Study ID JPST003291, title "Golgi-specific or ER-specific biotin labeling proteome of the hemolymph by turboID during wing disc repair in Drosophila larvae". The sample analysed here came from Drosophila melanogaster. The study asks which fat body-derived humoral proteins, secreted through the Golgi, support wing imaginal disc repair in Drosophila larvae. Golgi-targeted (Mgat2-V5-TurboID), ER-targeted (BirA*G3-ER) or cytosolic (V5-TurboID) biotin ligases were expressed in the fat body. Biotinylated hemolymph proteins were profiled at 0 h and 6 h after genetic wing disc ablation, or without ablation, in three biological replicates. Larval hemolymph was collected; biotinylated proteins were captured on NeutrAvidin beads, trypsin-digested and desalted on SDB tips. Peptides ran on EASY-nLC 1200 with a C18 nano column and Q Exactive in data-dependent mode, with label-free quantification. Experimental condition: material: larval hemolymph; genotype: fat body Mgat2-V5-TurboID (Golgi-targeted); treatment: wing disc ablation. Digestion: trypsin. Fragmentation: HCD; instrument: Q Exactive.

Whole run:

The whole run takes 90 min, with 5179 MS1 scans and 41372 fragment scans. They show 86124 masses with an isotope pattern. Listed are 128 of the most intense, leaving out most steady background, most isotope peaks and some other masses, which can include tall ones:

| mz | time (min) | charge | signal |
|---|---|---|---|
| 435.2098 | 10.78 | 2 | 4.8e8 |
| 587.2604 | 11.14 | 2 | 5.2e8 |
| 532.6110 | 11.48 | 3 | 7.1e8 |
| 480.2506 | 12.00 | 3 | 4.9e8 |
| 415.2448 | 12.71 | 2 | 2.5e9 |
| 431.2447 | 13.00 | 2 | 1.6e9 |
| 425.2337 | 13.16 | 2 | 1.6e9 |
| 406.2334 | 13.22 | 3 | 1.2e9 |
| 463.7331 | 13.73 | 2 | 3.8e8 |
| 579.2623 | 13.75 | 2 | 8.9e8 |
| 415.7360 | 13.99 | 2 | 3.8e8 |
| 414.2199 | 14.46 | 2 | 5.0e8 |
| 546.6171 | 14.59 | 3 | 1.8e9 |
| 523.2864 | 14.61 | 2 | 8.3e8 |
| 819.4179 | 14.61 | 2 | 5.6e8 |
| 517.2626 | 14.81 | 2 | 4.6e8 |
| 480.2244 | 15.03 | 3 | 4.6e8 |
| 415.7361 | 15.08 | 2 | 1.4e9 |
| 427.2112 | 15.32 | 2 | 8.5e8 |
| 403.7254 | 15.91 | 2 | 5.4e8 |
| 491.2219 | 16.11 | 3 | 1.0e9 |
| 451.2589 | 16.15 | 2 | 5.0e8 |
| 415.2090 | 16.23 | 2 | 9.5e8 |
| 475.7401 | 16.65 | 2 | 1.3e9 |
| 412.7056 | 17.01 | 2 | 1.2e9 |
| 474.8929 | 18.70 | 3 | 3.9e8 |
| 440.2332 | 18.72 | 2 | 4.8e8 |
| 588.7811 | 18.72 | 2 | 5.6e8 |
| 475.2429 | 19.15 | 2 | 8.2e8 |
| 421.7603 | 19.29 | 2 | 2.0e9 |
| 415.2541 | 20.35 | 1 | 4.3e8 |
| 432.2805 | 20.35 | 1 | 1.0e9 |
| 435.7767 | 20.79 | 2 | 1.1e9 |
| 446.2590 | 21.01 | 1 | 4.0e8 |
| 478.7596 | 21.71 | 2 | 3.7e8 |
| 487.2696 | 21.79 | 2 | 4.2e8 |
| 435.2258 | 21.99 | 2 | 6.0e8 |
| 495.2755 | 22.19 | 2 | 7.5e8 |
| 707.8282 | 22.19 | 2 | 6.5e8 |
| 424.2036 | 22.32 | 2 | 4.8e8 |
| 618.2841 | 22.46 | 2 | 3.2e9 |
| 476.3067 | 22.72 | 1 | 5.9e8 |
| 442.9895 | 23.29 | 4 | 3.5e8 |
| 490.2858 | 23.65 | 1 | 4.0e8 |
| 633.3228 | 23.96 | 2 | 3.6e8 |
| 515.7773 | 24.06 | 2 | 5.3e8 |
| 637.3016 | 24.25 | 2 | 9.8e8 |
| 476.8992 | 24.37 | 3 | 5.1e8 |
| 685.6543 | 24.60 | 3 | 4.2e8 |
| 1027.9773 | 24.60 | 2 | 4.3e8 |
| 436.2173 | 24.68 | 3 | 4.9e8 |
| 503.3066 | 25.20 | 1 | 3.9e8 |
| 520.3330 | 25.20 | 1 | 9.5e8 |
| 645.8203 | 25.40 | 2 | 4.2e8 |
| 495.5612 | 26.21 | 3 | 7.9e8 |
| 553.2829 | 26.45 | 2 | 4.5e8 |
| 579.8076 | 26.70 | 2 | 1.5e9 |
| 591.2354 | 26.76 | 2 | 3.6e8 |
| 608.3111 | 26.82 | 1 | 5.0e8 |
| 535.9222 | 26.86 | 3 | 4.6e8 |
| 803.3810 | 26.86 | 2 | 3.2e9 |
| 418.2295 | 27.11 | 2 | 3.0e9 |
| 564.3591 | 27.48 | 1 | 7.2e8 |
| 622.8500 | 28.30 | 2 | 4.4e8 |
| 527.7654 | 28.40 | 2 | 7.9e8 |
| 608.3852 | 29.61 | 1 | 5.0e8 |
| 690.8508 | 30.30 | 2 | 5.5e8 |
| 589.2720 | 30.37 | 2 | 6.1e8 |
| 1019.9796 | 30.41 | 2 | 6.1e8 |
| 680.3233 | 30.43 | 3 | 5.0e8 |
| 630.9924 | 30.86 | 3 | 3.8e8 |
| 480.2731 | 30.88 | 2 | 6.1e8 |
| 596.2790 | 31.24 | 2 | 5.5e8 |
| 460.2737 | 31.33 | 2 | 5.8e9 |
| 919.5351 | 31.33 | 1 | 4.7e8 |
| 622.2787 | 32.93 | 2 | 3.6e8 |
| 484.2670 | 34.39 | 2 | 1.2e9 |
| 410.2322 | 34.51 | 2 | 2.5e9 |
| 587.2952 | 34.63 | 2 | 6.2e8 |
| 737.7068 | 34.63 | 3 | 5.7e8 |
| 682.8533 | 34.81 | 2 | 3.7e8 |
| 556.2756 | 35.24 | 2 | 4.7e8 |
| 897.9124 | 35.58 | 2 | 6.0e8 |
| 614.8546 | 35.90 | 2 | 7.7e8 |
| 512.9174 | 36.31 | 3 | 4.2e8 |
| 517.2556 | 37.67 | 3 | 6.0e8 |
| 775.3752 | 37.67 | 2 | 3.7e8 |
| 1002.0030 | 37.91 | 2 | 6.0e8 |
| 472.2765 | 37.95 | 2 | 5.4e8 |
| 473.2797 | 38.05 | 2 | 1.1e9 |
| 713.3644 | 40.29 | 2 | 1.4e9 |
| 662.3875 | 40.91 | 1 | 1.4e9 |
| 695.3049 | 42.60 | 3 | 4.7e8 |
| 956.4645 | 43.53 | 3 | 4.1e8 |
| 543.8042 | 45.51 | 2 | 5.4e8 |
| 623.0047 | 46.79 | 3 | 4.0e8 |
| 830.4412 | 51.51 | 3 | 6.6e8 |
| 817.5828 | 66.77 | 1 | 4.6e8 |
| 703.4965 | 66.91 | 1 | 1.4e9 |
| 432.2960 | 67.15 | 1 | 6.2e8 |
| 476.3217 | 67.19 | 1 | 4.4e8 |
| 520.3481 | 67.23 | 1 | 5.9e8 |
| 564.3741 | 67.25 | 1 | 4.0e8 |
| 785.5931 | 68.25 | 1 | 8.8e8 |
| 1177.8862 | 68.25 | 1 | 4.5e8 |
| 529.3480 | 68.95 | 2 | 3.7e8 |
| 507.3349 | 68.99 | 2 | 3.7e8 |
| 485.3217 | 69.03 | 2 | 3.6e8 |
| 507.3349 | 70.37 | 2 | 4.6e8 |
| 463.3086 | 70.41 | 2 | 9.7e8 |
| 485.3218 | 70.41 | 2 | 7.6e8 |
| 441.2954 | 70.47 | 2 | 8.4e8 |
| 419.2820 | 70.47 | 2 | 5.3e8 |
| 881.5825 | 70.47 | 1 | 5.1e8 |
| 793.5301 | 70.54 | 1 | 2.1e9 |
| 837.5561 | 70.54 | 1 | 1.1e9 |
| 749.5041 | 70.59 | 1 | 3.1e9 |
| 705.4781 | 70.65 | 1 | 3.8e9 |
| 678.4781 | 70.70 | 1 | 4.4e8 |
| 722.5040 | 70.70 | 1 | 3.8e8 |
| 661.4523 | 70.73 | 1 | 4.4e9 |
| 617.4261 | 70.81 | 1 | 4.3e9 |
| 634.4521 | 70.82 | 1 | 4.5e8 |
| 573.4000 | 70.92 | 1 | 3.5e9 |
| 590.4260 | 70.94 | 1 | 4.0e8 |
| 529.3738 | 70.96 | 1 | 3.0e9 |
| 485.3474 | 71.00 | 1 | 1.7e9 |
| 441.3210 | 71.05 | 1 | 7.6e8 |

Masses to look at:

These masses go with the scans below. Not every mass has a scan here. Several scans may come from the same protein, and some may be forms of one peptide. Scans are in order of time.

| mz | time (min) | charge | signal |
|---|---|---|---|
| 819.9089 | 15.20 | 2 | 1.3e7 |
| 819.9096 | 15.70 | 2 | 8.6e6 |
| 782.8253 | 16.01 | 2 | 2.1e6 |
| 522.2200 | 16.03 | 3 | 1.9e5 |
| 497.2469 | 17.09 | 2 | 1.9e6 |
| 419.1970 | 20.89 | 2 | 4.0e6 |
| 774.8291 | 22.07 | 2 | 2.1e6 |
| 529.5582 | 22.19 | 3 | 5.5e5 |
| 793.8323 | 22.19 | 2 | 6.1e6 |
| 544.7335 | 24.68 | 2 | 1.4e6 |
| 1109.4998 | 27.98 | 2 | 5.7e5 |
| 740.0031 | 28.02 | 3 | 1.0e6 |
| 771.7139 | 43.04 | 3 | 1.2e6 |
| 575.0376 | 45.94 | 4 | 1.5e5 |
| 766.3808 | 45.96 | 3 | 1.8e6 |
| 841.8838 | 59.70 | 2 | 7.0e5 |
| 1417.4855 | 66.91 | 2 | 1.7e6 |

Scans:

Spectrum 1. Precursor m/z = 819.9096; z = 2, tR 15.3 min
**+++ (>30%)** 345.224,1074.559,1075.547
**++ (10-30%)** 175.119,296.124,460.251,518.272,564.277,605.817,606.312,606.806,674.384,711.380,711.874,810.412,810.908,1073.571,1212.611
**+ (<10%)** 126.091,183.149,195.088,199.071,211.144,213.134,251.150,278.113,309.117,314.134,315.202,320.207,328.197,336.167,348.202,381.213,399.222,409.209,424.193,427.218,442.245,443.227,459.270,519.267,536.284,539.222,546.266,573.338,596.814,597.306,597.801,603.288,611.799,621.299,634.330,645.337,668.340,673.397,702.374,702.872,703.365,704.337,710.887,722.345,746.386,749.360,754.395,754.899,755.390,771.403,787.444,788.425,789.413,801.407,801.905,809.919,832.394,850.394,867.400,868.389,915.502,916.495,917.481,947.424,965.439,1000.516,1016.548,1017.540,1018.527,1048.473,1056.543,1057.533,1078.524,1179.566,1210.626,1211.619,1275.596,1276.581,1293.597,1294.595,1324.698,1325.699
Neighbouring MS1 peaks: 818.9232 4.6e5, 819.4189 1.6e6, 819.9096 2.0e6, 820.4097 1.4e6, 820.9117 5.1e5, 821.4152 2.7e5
Best candidate: GHQVPSQINGGYQPR with an M+1 precursor
ID confidence: 15%
Not ruled out: GHQVPSQINGGYQ[Deamidated]PR (confidence 15%); RPEVGSSRGRDHER with an M+1 precursor (confidence 5%)
Source protein: Tequila, isoform G (teq, Q9VSU2), if the peptide is right
Fragment ions (best match): 175.119 = y1; 195.088 = b2; 519.267 = b5; 546.266 = y4-NH3; 603.288 = y5-NH3; 810.412 = prec-H2O^2+; 810.908 = prec-H2O^2+ iso1

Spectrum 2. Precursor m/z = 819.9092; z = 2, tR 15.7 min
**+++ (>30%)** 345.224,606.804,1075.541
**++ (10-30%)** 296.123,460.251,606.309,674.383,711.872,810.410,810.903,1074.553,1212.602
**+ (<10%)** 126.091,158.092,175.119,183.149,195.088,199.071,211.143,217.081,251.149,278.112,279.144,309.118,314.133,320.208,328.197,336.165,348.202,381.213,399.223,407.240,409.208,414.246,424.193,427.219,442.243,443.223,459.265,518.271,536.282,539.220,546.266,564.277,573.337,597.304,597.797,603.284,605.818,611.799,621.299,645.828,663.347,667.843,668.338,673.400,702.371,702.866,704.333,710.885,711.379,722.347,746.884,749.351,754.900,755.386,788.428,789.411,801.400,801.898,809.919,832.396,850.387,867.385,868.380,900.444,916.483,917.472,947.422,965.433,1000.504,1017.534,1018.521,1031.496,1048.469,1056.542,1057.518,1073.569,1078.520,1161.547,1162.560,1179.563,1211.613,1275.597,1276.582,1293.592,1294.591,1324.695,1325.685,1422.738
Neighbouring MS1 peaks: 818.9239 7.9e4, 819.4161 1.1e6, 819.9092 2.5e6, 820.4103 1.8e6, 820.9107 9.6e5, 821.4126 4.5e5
Best candidate: not identified

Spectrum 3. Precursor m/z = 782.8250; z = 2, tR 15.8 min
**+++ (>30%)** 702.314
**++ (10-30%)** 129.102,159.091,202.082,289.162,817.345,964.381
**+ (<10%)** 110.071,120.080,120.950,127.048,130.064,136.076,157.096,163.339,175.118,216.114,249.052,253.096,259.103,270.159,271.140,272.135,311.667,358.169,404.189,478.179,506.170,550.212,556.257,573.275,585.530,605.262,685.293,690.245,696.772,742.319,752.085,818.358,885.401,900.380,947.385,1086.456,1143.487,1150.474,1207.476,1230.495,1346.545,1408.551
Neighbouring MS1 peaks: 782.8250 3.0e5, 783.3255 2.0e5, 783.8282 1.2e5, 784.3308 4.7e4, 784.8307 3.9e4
Best candidate: GVNSGWM[Oxidation]DPSNDNR
ID confidence: 99%
Not ruled out: none found
Source protein: Tequila, isoform G (teq, Q9VSU2)
Fragment ions: 129.102 = a2; 157.096 = b2; 159.091 = imm W; 175.118 = y1; 202.082 = int(NS); 259.103 = int(NSG); 271.140 = b3; 272.135 = y2-NH3; 289.162 = y2; 358.169 = b4; 404.189 = y3; 506.170 = int(GWM[Oxidation]D); 605.262 = y5; 685.293 = y6-NH3; 702.314 = y6; 817.345 = y7; 900.380 = y8-CH4SO; 964.381 = y8; 1086.456 = y9-CH4SO; 1207.476 = y10; 1408.551 = y12

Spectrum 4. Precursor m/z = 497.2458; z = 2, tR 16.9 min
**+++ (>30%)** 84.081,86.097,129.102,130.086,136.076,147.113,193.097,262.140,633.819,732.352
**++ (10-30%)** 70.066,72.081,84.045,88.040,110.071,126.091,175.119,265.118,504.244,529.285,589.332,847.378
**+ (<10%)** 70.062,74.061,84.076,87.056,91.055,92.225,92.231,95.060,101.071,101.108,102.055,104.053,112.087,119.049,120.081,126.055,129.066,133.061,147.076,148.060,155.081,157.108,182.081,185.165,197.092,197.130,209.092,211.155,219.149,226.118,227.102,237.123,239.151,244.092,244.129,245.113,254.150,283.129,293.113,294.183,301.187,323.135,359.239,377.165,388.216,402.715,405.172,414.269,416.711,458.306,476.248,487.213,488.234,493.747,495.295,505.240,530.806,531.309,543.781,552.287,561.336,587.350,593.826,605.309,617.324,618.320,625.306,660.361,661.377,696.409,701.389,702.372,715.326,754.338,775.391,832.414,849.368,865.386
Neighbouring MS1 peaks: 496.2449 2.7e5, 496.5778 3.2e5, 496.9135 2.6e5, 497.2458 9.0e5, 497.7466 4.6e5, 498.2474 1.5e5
Best candidate: RVC[+45.9877]VLDDK
ID confidence: 90%
Not ruled out: none found
Source protein: Tequila, isoform G (teq, Q9VSU2)
Fragment ions: 72.081 = imm V; 84.081 = imm K-NH3; 86.097 = imm L/I; 88.040 = imm D; 101.108 = imm K; 112.087 = imm R-NH3; 129.102 = y1-H2O; 130.086 = y1-NH3; 147.113 = y1; 239.151 = b2-NH3; 244.129 = y2-H2O; 245.113 = y2-NH3; 262.140 = y2; 377.165 = y3; 405.172 = b3; 476.248 = a4; 487.213 = b4-NH3; 504.244 = b4; 589.332 = a5; 617.324 = b5; 715.326 = b6-NH3; 732.352 = b6; 847.378 = b7
Looks chimeric with: YENEVALR, charge 2, m/z 497.25; its peaks: 175.119 = y1; 293.113 = b2; 359.239 = y3; 458.306 = y4; 587.350 = y5; 701.389 = y6

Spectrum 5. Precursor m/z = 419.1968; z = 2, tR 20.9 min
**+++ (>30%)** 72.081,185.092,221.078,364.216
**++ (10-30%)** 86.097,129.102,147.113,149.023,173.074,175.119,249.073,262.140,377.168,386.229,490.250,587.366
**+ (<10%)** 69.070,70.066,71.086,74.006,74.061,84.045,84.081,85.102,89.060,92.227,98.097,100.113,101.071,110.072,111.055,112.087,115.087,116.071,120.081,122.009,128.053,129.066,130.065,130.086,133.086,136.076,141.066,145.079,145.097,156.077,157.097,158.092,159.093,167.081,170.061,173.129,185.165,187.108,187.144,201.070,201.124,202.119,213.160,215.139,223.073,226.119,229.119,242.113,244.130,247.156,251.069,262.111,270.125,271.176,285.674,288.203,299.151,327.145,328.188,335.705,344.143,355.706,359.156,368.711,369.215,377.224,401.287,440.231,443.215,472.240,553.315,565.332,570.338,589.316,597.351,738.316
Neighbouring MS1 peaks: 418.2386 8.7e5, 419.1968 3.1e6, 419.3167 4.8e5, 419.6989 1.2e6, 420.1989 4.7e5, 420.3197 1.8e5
Against scan 4, the neutral mass is about 156.10 Da lighter. Recurring here: that scan's y1, y2 and y3. Shifted by that mass: scan 4's b3 to 249.073 (b2 here).
Best candidate: VC[+45.9877]VLDDK
ID confidence: 90%
Not ruled out: none found
Source protein: Tequila, isoform G (teq, Q9VSU2)
Fragment ions: 72.081 = imm V; 84.081 = imm K-NH3; 86.097 = imm L/I; 129.102 = y1-H2O; 130.086 = y1-NH3; 147.113 = y1; 185.165 = int(VL-CO); 201.124 = int(LD-CO); 213.160 = int(VL); 221.078 = a2; 229.119 = int(LD); 244.130 = y2-H2O; 249.073 = b2; 262.140 = y2; 328.188 = int(VLD); 344.143 = int(LDD); 359.156 = y3-H2O; 377.168 = y3; 443.215 = b4-H2O; 472.240 = y4-H2O; 490.250 = y4; 589.316 = y5; 738.316 = y6

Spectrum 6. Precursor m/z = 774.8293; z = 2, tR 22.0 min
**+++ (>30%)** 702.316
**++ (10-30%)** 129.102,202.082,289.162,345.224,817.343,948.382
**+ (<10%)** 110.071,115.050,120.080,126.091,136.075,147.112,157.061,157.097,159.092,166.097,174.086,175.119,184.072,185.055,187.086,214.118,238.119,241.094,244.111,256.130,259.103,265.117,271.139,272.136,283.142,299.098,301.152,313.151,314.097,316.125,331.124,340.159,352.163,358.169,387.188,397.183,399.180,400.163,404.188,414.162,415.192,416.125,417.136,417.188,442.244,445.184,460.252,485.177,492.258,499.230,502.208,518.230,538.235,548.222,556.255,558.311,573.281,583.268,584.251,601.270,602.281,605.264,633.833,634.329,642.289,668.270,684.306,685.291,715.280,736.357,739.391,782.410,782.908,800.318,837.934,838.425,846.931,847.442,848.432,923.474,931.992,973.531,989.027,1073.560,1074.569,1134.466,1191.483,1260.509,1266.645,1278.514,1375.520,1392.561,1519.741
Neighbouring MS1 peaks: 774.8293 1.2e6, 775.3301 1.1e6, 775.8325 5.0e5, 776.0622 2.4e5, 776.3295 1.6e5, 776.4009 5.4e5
Relative to scan 3, this peptide measures about 15.99 Da lighter. The peaks in common include that scan's b3, b4, y1, y2, y3, y5, y6 and y7. Moved by the same mass: that scan's y8 to 948.382, y10 to 1191.483, y12 to 1392.561.
Best candidate: GVNSGWMDPSNDNR
ID confidence: 99%
Not ruled out: none found
Source protein: Tequila, isoform G (teq, Q9VSU2)
Fragment ions: 129.102 = a2; 157.097 = b2; 159.092 = imm W; 174.086 = int(NS-CO); 175.119 = y1; 184.072 = int(NS-H2O); 202.082 = int(NS); 214.118 = int(VN); 241.094 = int(NSG-H2O); 259.103 = int(NSG); 271.139 = b3; 272.136 = y2-NH3; 283.142 = int(VNS-H2O); 289.162 = y2; 301.152 = int(VNS); 340.159 = b4-H2O; 358.169 = b4; 397.183 = b5-H2O; 404.188 = y3; 414.162 = int(DPSN); 415.192 = b5; 445.184 = int(NSGW); 518.230 = y4; 573.281 = a6; 583.268 = b6-H2O; 584.251 = b6-NH3; 601.270 = b6; 605.264 = y5; 684.306 = y6-H2O; 685.291 = y6-NH3; 702.316 = y6; 715.280 = b7-NH3; 800.318 = y7-NH3; 817.343 = y7; 948.382 = y8; 1134.466 = y9; 1191.483 = y10; 1278.514 = y11; 1375.520 = y12-NH3; 1392.561 = y12

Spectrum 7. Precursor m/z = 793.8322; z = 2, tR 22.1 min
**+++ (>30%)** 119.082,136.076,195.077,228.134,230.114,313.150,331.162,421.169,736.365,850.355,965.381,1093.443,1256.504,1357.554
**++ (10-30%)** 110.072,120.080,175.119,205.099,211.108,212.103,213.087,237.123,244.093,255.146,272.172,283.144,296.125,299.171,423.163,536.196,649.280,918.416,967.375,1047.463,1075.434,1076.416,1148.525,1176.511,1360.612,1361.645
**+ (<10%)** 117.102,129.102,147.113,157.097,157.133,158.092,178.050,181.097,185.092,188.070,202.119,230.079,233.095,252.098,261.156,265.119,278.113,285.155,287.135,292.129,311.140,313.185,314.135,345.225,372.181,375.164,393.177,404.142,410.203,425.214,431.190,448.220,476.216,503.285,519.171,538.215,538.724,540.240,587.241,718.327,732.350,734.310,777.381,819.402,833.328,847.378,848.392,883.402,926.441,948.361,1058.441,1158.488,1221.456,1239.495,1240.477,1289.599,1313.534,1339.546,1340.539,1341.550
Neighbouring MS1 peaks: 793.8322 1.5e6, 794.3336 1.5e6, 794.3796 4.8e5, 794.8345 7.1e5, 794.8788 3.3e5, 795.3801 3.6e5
Best candidate: TQTYQDNSLDC[+45.9877]PR
ID confidence: 90%
Not ruled out: none found
Source protein: Tequila, isoform G (teq, Q9VSU2)
Fragment ions: 136.076 = imm Y; 158.092 = y1-NH3; 175.119 = y1; 202.119 = a2; 212.103 = b2-H2O; 213.087 = b2-NH3; 230.079 = int(DN); 230.114 = b2; 237.123 = int(TY-CO); 244.093 = int(QD); 255.146 = y2-NH3; 265.119 = int(TY); 272.172 = y2; 292.129 = int(YQ); 313.150 = b3-H2O; 314.135 = b3-NH3; 331.162 = b3; 375.164 = int(QTY-H2O); 393.177 = int(QTY); 404.142 = y3-NH3; 421.169 = y3; 476.216 = b4-H2O; 519.171 = y4-NH3; 536.196 = y4; 538.215 = y9-H2O^2+; 649.280 = y5; 734.310 = y12-H2O^2+; 850.355 = y7; 948.361 = y8-NH3; 965.381 = y8; 1075.434 = y9-H2O; 1076.416 = y9-NH3; 1093.443 = y9; 1256.504 = y10; 1339.546 = y11-H2O; 1340.539 = y11-H2O iso1; 1341.550 = y11-H2O iso2; 1357.554 = y11

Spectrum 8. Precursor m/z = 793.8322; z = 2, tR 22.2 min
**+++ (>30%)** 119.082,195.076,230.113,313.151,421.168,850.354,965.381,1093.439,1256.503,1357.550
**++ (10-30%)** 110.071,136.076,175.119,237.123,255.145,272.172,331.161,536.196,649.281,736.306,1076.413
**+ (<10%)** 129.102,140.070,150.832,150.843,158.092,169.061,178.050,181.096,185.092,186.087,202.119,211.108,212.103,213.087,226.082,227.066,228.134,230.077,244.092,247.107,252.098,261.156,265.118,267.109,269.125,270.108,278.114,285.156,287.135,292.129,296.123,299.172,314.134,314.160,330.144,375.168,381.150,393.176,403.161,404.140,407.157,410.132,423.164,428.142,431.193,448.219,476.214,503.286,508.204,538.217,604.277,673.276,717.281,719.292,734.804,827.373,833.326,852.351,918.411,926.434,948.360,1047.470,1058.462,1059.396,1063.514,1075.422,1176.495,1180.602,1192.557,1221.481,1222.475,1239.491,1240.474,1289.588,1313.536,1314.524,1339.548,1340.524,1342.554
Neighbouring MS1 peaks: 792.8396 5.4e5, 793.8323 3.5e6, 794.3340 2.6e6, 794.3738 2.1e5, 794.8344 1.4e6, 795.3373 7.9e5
Same precursor as scan 7 and at about the same time. Shared peaks include that scan's y3, y4, y5, y7, y8, y9, y10 and y11.
Best candidate: TQTYQDNSLDC[+45.9877]PR
ID confidence: 90%
Not ruled out: none found
Source protein: Tequila, isoform G (teq, Q9VSU2)
Fragment ions: 136.076 = imm Y; 158.092 = y1-NH3; 175.119 = y1; 202.119 = a2; 212.103 = b2-H2O; 213.087 = b2-NH3; 230.077 = int(DN); 230.113 = b2; 237.123 = int(TY-CO); 244.092 = int(QD); 247.107 = int(TY-H2O); 255.145 = y2-NH3; 265.118 = int(TY); 272.172 = y2; 292.129 = int(YQ); 313.151 = b3-H2O; 314.134 = b3-NH3; 331.161 = b3; 375.168 = int(QTY-H2O); 393.176 = int(QTY); 403.161 = y3-H2O; 404.140 = y3-NH3; 407.157 = int(YQD); 421.168 = y3; 476.214 = b4-H2O; 508.204 = int(TYQD); 536.196 = y4; 538.217 = y9-H2O^2+; 604.277 = b5-H2O; 649.281 = y5; 719.292 = b6-H2O; 736.306 = y6; 833.326 = y7-NH3; 850.354 = y7; 948.360 = y8-NH3; 965.381 = y8; 1075.422 = y9-H2O; 1076.413 = y9-NH3; 1093.439 = y9; 1256.503 = y10; 1339.548 = y11-H2O; 1340.524 = y11-NH3; 1357.550 = y11

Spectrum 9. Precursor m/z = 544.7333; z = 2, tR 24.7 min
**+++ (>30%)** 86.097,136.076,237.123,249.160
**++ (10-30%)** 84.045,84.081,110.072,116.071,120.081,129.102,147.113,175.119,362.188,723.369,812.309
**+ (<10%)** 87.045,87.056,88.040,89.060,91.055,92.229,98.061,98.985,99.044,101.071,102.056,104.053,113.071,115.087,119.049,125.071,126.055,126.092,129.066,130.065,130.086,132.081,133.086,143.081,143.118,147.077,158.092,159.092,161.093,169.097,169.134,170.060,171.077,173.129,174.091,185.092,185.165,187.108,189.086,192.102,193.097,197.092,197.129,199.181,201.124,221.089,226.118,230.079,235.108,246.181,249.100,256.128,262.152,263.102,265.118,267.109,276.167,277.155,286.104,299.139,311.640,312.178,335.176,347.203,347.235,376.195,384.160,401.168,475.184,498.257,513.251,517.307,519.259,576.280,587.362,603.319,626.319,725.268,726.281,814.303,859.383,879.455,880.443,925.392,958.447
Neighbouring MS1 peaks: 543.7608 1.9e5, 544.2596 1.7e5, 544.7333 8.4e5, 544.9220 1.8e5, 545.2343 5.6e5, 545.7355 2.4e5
Best candidate: YLSC[+45.9877]GPSGMK
ID confidence: 90%
Not ruled out: none found
Source protein: Tequila, isoform G (teq, Q9VSU2)
Fragment ions: 84.081 = imm K-NH3; 86.097 = imm L/I; 104.053 = imm M; 129.102 = y1-H2O; 130.086 = y1-NH3; 136.076 = imm Y; 147.113 = y1; 249.160 = a2; 277.155 = b2; 335.176 = y3; 519.259 = y5; 576.280 = y6; 812.309 = y8; 925.392 = y9

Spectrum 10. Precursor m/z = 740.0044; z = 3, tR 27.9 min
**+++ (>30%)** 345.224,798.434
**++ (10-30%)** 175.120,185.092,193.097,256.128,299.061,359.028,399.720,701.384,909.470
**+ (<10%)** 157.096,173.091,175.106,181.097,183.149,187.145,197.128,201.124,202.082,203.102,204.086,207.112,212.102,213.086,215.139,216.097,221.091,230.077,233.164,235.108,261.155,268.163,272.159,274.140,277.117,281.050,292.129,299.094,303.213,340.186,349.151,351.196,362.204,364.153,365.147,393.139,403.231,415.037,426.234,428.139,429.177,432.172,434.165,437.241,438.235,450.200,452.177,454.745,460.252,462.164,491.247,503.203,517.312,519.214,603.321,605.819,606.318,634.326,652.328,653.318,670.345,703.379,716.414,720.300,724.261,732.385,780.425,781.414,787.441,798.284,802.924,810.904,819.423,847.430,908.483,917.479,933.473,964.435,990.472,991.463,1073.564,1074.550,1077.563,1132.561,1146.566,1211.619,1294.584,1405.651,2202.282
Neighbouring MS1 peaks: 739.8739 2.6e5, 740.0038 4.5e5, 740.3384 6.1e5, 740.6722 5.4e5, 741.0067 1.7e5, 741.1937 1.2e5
Best candidate: GYQTSFESN[Deamidated]GGYQPPLETNK
ID confidence: 90%
Not ruled out: none found
Source protein: Tequila, isoform G (teq, Q9VSU2)
Fragment ions: 173.091 = y3-NH3^2+; 193.097 = a2; 221.091 = b2; 230.077 = int(N[Deamidated]GG); 261.155 = y2; 340.186 = int(PLE); 349.151 = b3; 351.196 = y6^2+; 362.204 = y3; 364.153 = int(SFE); 393.139 = int(N[Deamidated]GGY); 399.720 = y7^2+; 437.241 = int(PPLE); 450.200 = b4; 454.745 = y8-H2O^2+; 491.247 = y4; 519.214 = b5-H2O; 652.328 = int(PPLETN); 701.384 = y6; 780.425 = y7-H2O; 781.414 = y7-NH3; 798.434 = y7; 908.483 = y8-H2O; 909.470 = y8-NH3; 1146.566 = y10; 1405.651 = y13

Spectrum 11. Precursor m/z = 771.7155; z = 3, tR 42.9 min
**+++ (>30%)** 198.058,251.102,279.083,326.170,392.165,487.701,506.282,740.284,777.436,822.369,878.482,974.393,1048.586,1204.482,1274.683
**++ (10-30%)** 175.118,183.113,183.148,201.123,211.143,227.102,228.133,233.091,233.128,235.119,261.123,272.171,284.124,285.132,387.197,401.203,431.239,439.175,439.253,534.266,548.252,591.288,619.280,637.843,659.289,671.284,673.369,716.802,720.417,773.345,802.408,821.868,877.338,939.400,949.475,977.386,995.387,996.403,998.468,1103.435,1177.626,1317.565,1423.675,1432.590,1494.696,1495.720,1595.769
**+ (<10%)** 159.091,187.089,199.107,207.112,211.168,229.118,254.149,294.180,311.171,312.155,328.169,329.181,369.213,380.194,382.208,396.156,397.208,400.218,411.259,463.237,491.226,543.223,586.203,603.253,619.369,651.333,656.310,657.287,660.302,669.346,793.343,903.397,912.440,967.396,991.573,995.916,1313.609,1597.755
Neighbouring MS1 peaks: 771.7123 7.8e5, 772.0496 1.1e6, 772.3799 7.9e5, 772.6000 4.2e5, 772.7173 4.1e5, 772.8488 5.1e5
Best candidate: M[+15.9949]MIVGAVTAC[+45.9877]PEGITGTLPHPR
ID confidence: 45%
Not ruled out: MM[+15.9949]IVGAVTAC[+45.9877]PEGITGTLPHPR (confidence 40%)
Positional isomers that this scan does not fully resolve.
Source protein: Tequila, isoform G (teq, Q9VSU2)
Fragment ions (best match): 175.118 = y1; 228.133 = int(VGA); 272.171 = y2; 279.083 = b2; 284.124 = int(PEG); 328.169 = b3-CH4SO; 329.181 = int(GAVT); 369.213 = int(GTLP); 392.165 = b3; 397.208 = int(PEGI); 401.203 = int(EGIT); 506.282 = y4; 548.252 = b5; 619.369 = y5; 637.843 = y12^2+; 720.417 = y6; 777.436 = y7; 878.482 = y8; 991.573 = y9; 1048.586 = y10; 1177.626 = y11; 1274.683 = y12; 1423.675 = y13; 1494.696 = y14; 1595.769 = y15

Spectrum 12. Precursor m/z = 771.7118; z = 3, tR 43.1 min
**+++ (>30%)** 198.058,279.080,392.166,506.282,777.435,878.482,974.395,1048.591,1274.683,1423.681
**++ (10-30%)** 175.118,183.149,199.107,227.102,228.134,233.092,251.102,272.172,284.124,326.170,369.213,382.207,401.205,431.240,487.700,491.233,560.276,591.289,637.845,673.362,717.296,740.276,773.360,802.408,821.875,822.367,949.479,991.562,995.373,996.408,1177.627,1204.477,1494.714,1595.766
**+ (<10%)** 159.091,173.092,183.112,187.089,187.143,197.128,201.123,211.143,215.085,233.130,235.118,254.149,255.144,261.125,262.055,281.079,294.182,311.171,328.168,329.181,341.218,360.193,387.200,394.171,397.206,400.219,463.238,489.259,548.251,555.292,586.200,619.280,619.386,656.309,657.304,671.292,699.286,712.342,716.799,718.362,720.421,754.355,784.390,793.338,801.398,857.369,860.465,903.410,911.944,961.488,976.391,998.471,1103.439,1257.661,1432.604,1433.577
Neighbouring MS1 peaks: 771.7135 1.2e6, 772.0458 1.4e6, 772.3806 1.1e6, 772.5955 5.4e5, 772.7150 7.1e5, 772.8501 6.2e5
Best candidate: MM[+15.9949]IVGAVTAC[+45.9877]PEGITGTLPHPR
ID confidence: 65%
Not ruled out: M[+15.9949]MIVGAVTAC[+45.9877]PEGITGTLPHPR (confidence 25%)
Positional isomers that this scan does not fully resolve.
Source protein: Tequila, isoform G (teq, Q9VSU2)
Fragment ions (best match): 173.092 = int(TA); 175.118 = y1; 183.112 = int(VT-H2O); 183.149 = int(LP-CO); 199.107 = int(PE-CO); 201.123 = int(VT); 211.143 = int(LP); 215.085 = b2-CH4SO; 227.102 = int(PE); 228.134 = int(VGA); 233.130 = int(M[+15.9949]I-CO); 235.118 = int(PH); 255.144 = y2-NH3; 261.125 = int(M[+15.9949]I); 272.172 = y2; 279.080 = b2; 284.124 = int(PEG); 328.168 = b3-CH4SO; 329.181 = int(GAVT); 341.218 = int(IVGA); 360.193 = int(M[+15.9949]IV); 369.213 = int(GTLP); 392.166 = b3; 397.206 = int(PEGI); 401.205 = int(EGIT); 463.238 = a4; 489.259 = y4-NH3; 491.233 = b4; 506.282 = y4; 548.251 = b5; 555.292 = b6-CH4SO; 637.845 = y12^2+; 712.342 = y13^2+; 718.362 = b7; 720.421 = y6; 777.435 = y7; 801.398 = b8-H2O; 860.465 = y8-H2O; 878.482 = y8; 911.944 = y18^2+; 961.488 = y19^2+; 991.562 = y9; 1048.591 = y10; 1177.627 = y11; 1257.661 = y12-NH3; 1274.683 = y12; 1423.681 = y13; 1494.714 = y14; 1595.766 = y15

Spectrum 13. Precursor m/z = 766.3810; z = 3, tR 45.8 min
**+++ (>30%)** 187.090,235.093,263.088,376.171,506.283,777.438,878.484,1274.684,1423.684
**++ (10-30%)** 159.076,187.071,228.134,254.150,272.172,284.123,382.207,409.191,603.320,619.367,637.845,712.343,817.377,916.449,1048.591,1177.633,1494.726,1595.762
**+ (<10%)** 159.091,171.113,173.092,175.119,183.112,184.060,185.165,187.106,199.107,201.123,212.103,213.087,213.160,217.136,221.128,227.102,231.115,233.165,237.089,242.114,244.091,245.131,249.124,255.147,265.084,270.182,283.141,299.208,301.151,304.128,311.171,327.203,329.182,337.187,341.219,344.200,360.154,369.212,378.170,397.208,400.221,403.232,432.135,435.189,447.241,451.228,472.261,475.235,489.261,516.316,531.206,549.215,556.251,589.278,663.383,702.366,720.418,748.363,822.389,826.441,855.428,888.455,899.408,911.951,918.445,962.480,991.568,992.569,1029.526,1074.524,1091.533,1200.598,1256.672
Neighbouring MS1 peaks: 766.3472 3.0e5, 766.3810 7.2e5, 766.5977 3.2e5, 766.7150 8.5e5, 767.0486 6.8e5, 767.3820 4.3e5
Best candidate: MMIVGAVTAC[+45.9877]PEGITGTLPHPR
ID confidence: 90%
Not ruled out: none found
Source protein: Tequila, isoform G (teq, Q9VSU2)
Fragment ions: 159.076 = int(TG); 171.113 = int(AV); 173.092 = int(TA); 175.119 = y1; 183.112 = int(VT-H2O); 185.165 = int(IV-CO); 187.071 = int(EG); 199.107 = int(PE-CO); 201.123 = int(VT); 213.160 = int(IV); 227.102 = int(PE); 228.134 = int(VGA); 235.093 = a2; 245.131 = y4-NH3^2+; 255.147 = y2-NH3; 263.088 = b2; 270.182 = int(IVG); 272.172 = y2; 284.123 = int(PEG); 327.203 = int(VGAV); 329.182 = int(GAVT); 341.219 = int(IVGA); 344.200 = int(MIV); 369.212 = int(GTLP); 376.171 = b3; 397.208 = int(PEGI); 489.261 = y4-NH3; 506.283 = y4; 619.367 = y5; 637.845 = y12^2+; 702.366 = b7; 712.343 = y13^2+; 720.418 = y6; 777.438 = y7; 878.484 = y8; 911.951 = y18^2+; 991.568 = y9; 992.569 = y9 iso1; 1048.591 = y10; 1177.633 = y11; 1256.672 = y12-H2O; 1274.684 = y12; 1423.684 = y13; 1494.726 = y14; 1595.762 = y15

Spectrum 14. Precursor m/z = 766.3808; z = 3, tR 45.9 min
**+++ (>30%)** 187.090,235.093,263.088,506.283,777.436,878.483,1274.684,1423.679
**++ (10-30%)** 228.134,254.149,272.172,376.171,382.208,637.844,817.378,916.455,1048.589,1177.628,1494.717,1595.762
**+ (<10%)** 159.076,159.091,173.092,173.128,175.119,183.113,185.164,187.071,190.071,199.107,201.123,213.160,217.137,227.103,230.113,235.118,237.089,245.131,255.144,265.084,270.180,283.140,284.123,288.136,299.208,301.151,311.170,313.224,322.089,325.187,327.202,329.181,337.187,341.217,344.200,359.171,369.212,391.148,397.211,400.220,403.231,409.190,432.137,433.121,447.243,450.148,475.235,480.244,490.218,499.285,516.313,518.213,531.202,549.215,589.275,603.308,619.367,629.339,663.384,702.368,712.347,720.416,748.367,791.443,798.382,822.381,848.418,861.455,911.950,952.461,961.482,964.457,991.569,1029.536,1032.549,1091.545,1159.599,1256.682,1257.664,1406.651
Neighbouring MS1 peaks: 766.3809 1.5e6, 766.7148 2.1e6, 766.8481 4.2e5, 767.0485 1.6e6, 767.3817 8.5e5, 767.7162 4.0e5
The same precursor as scan 13 and at about the same time. The peaks in common include scan 13's y11, y12, y12^2+, y13, y13^2+, y14, y15 and y18^2+.
Best candidate: MMIVGAVTAC[+45.9877]PEGITGTLPHPR
ID confidence: 90%
Not ruled out: none found
Source protein: Tequila, isoform G (teq, Q9VSU2)
Fragment ions: 159.076 = int(TG); 173.092 = int(TA); 173.128 = int(VT-CO); 175.119 = y1; 183.113 = int(VT-H2O); 185.164 = int(IV-CO); 187.071 = int(EG); 199.107 = int(PE-CO); 201.123 = int(VT); 213.160 = int(IV); 227.103 = int(PE); 228.134 = int(VGA); 235.093 = a2; 235.118 = int(PH); 245.131 = y4-NH3^2+; 255.144 = y2-NH3; 263.088 = b2; 270.180 = int(IVG); 272.172 = y2; 284.123 = int(PEG); 322.089 = int(TAC[+45.9877]); 327.202 = int(VGAV); 329.181 = int(GAVT); 341.217 = int(IVGA); 344.200 = int(MIV); 369.212 = int(GTLP); 376.171 = b3; 397.211 = int(PEGI); 433.121 = int(C[+45.9877]PEG); 447.243 = a4; 475.235 = b4; 506.283 = y4; 619.367 = y5; 629.339 = y12-NH3^2+; 637.844 = y12^2+; 702.368 = b7; 712.347 = y13^2+; 720.416 = y6; 777.436 = y7; 798.382 = y15^2+; 861.455 = y8-NH3; 878.483 = y8; 911.950 = y18^2+; 961.482 = y19^2+; 991.569 = y9; 1048.589 = y10; 1177.628 = y11; 1256.682 = y12-H2O; 1257.664 = y12-NH3; 1274.684 = y12; 1406.651 = y13-NH3; 1423.679 = y13; 1494.717 = y14; 1595.762 = y15

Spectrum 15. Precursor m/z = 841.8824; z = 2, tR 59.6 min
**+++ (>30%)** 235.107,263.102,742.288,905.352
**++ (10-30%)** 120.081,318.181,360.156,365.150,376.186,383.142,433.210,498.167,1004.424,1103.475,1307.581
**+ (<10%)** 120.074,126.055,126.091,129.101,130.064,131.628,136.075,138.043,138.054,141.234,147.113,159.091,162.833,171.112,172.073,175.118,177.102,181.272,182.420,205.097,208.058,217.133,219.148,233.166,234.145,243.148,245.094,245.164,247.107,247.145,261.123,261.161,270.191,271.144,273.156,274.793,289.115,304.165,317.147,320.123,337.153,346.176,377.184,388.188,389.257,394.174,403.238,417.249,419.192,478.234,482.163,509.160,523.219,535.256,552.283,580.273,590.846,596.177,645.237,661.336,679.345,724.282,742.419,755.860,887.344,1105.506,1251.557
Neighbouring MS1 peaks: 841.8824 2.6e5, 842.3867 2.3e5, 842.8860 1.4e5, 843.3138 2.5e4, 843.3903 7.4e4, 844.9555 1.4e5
Best candidate: DFLGFVVYPFDC[+45.9877]SK
ID confidence: 90%
Not ruled out: none found
Source protein: Tequila, isoform G (teq, Q9VSU2)
Fragment ions: 120.081 = imm F; 129.101 = y1-H2O; 136.075 = imm Y; 147.113 = y1; 171.112 = int(LG); 177.102 = int(GF-CO); 205.097 = int(GF); 219.148 = int(FV-CO); 233.166 = int(FL-CO); 234.145 = y2; 235.107 = a2; 245.094 = b2-H2O; 247.145 = int(FV); 261.123 = int(YP); 261.161 = int(FL); 263.102 = b2; 304.165 = int(GFV); 318.181 = int(FLG); 360.156 = int(PFD); 376.186 = b3; 383.142 = y3; 417.249 = int(LGFV); 433.210 = b4; 498.167 = y4; 523.219 = int(YPFD); 552.283 = a5; 580.273 = b5; 645.237 = y5; 661.336 = b6-H2O; 679.345 = b6; 724.282 = y6-H2O; 742.288 = y6; 887.344 = y7-H2O; 905.352 = y7; 1004.424 = y8; 1103.475 = y9; 1307.581 = y11

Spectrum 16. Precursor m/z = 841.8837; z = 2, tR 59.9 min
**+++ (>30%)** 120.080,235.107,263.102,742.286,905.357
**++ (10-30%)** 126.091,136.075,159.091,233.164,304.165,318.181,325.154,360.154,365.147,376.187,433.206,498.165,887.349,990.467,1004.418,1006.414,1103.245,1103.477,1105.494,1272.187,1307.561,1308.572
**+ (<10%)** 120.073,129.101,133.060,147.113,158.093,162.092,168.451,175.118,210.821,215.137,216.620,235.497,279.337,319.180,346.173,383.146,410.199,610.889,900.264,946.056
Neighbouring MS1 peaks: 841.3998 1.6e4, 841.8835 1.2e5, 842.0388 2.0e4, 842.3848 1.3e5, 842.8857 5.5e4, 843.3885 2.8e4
Same precursor as scan 15 and at about the same time. Recurring here: scan 15's y1, y3, y4, y6, y7, y8, y9 and y11.
Best candidate: DFLGFVVYPFDC[+45.9877]SK
ID confidence: 90%
Not ruled out: none found
Source protein: Tequila, isoform G (teq, Q9VSU2)
Fragment ions: 120.080 = imm F; 129.101 = y1-H2O; 136.075 = imm Y; 147.113 = y1; 235.107 = a2; 263.102 = b2; 304.165 = int(GFV); 318.181 = int(FLG); 360.154 = int(PFD); 376.187 = b3; 383.146 = y3; 433.206 = b4; 498.165 = y4; 742.286 = y6; 887.349 = y7-H2O; 905.357 = y7; 1004.418 = y8; 1103.477 = y9; 1307.561 = y11; 1308.572 = y11 iso1

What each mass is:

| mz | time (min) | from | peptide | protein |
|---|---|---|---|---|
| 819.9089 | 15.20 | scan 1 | GHQVPSQINGGYQPR with an M+1 precursor (only a guess) | teq, if the peptide is right |
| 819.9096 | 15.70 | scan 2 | no label | - |
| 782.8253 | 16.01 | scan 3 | GVNSGWM[Oxidation]DPSNDNR | teq |
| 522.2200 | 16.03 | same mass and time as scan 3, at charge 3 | GVNSGWM[Oxidation]DPSNDNR | teq |
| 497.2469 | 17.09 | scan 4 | RVC[+45.9877]VLDDK | teq |
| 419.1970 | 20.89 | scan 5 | VC[+45.9877]VLDDK | teq |
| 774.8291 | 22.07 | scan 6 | GVNSGWMDPSNDNR | teq |
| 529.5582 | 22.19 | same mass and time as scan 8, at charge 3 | TQTYQDNSLDC[+45.9877]PR | teq |
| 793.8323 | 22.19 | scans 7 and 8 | TQTYQDNSLDC[+45.9877]PR | teq |
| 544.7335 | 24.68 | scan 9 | YLSC[+45.9877]GPSGMK | teq |
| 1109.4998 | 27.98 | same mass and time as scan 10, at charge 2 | GYQTSFESN[Deamidated]GGYQPPLETNK | teq |
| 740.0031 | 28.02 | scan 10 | GYQTSFESN[Deamidated]GGYQPPLETNK | teq |
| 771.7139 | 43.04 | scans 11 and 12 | MM[+15.9949]IVGAVTAC[+45.9877]PEGITGTLPHPR (site uncertain) | teq |
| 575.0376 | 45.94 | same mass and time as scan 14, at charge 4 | MMIVGAVTAC[+45.9877]PEGITGTLPHPR | teq |
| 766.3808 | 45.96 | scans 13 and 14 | MMIVGAVTAC[+45.9877]PEGITGTLPHPR | teq |
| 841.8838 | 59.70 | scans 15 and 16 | DFLGFVVYPFDC[+45.9877]SK | teq |
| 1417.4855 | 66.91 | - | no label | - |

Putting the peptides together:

- Scans 3, 4, 5, 6, 7, 8, 9, 10, 11, 12, 13, 14, 15 and 16: 8 peptides of Tequila, isoform G (teq, Q9VSU2). These scans cover residues 1196-1215, 1384-1420, 1465-1486, 1515-1522 and 1535-1548 of its 2792 residues. Scan 1 may belong here too.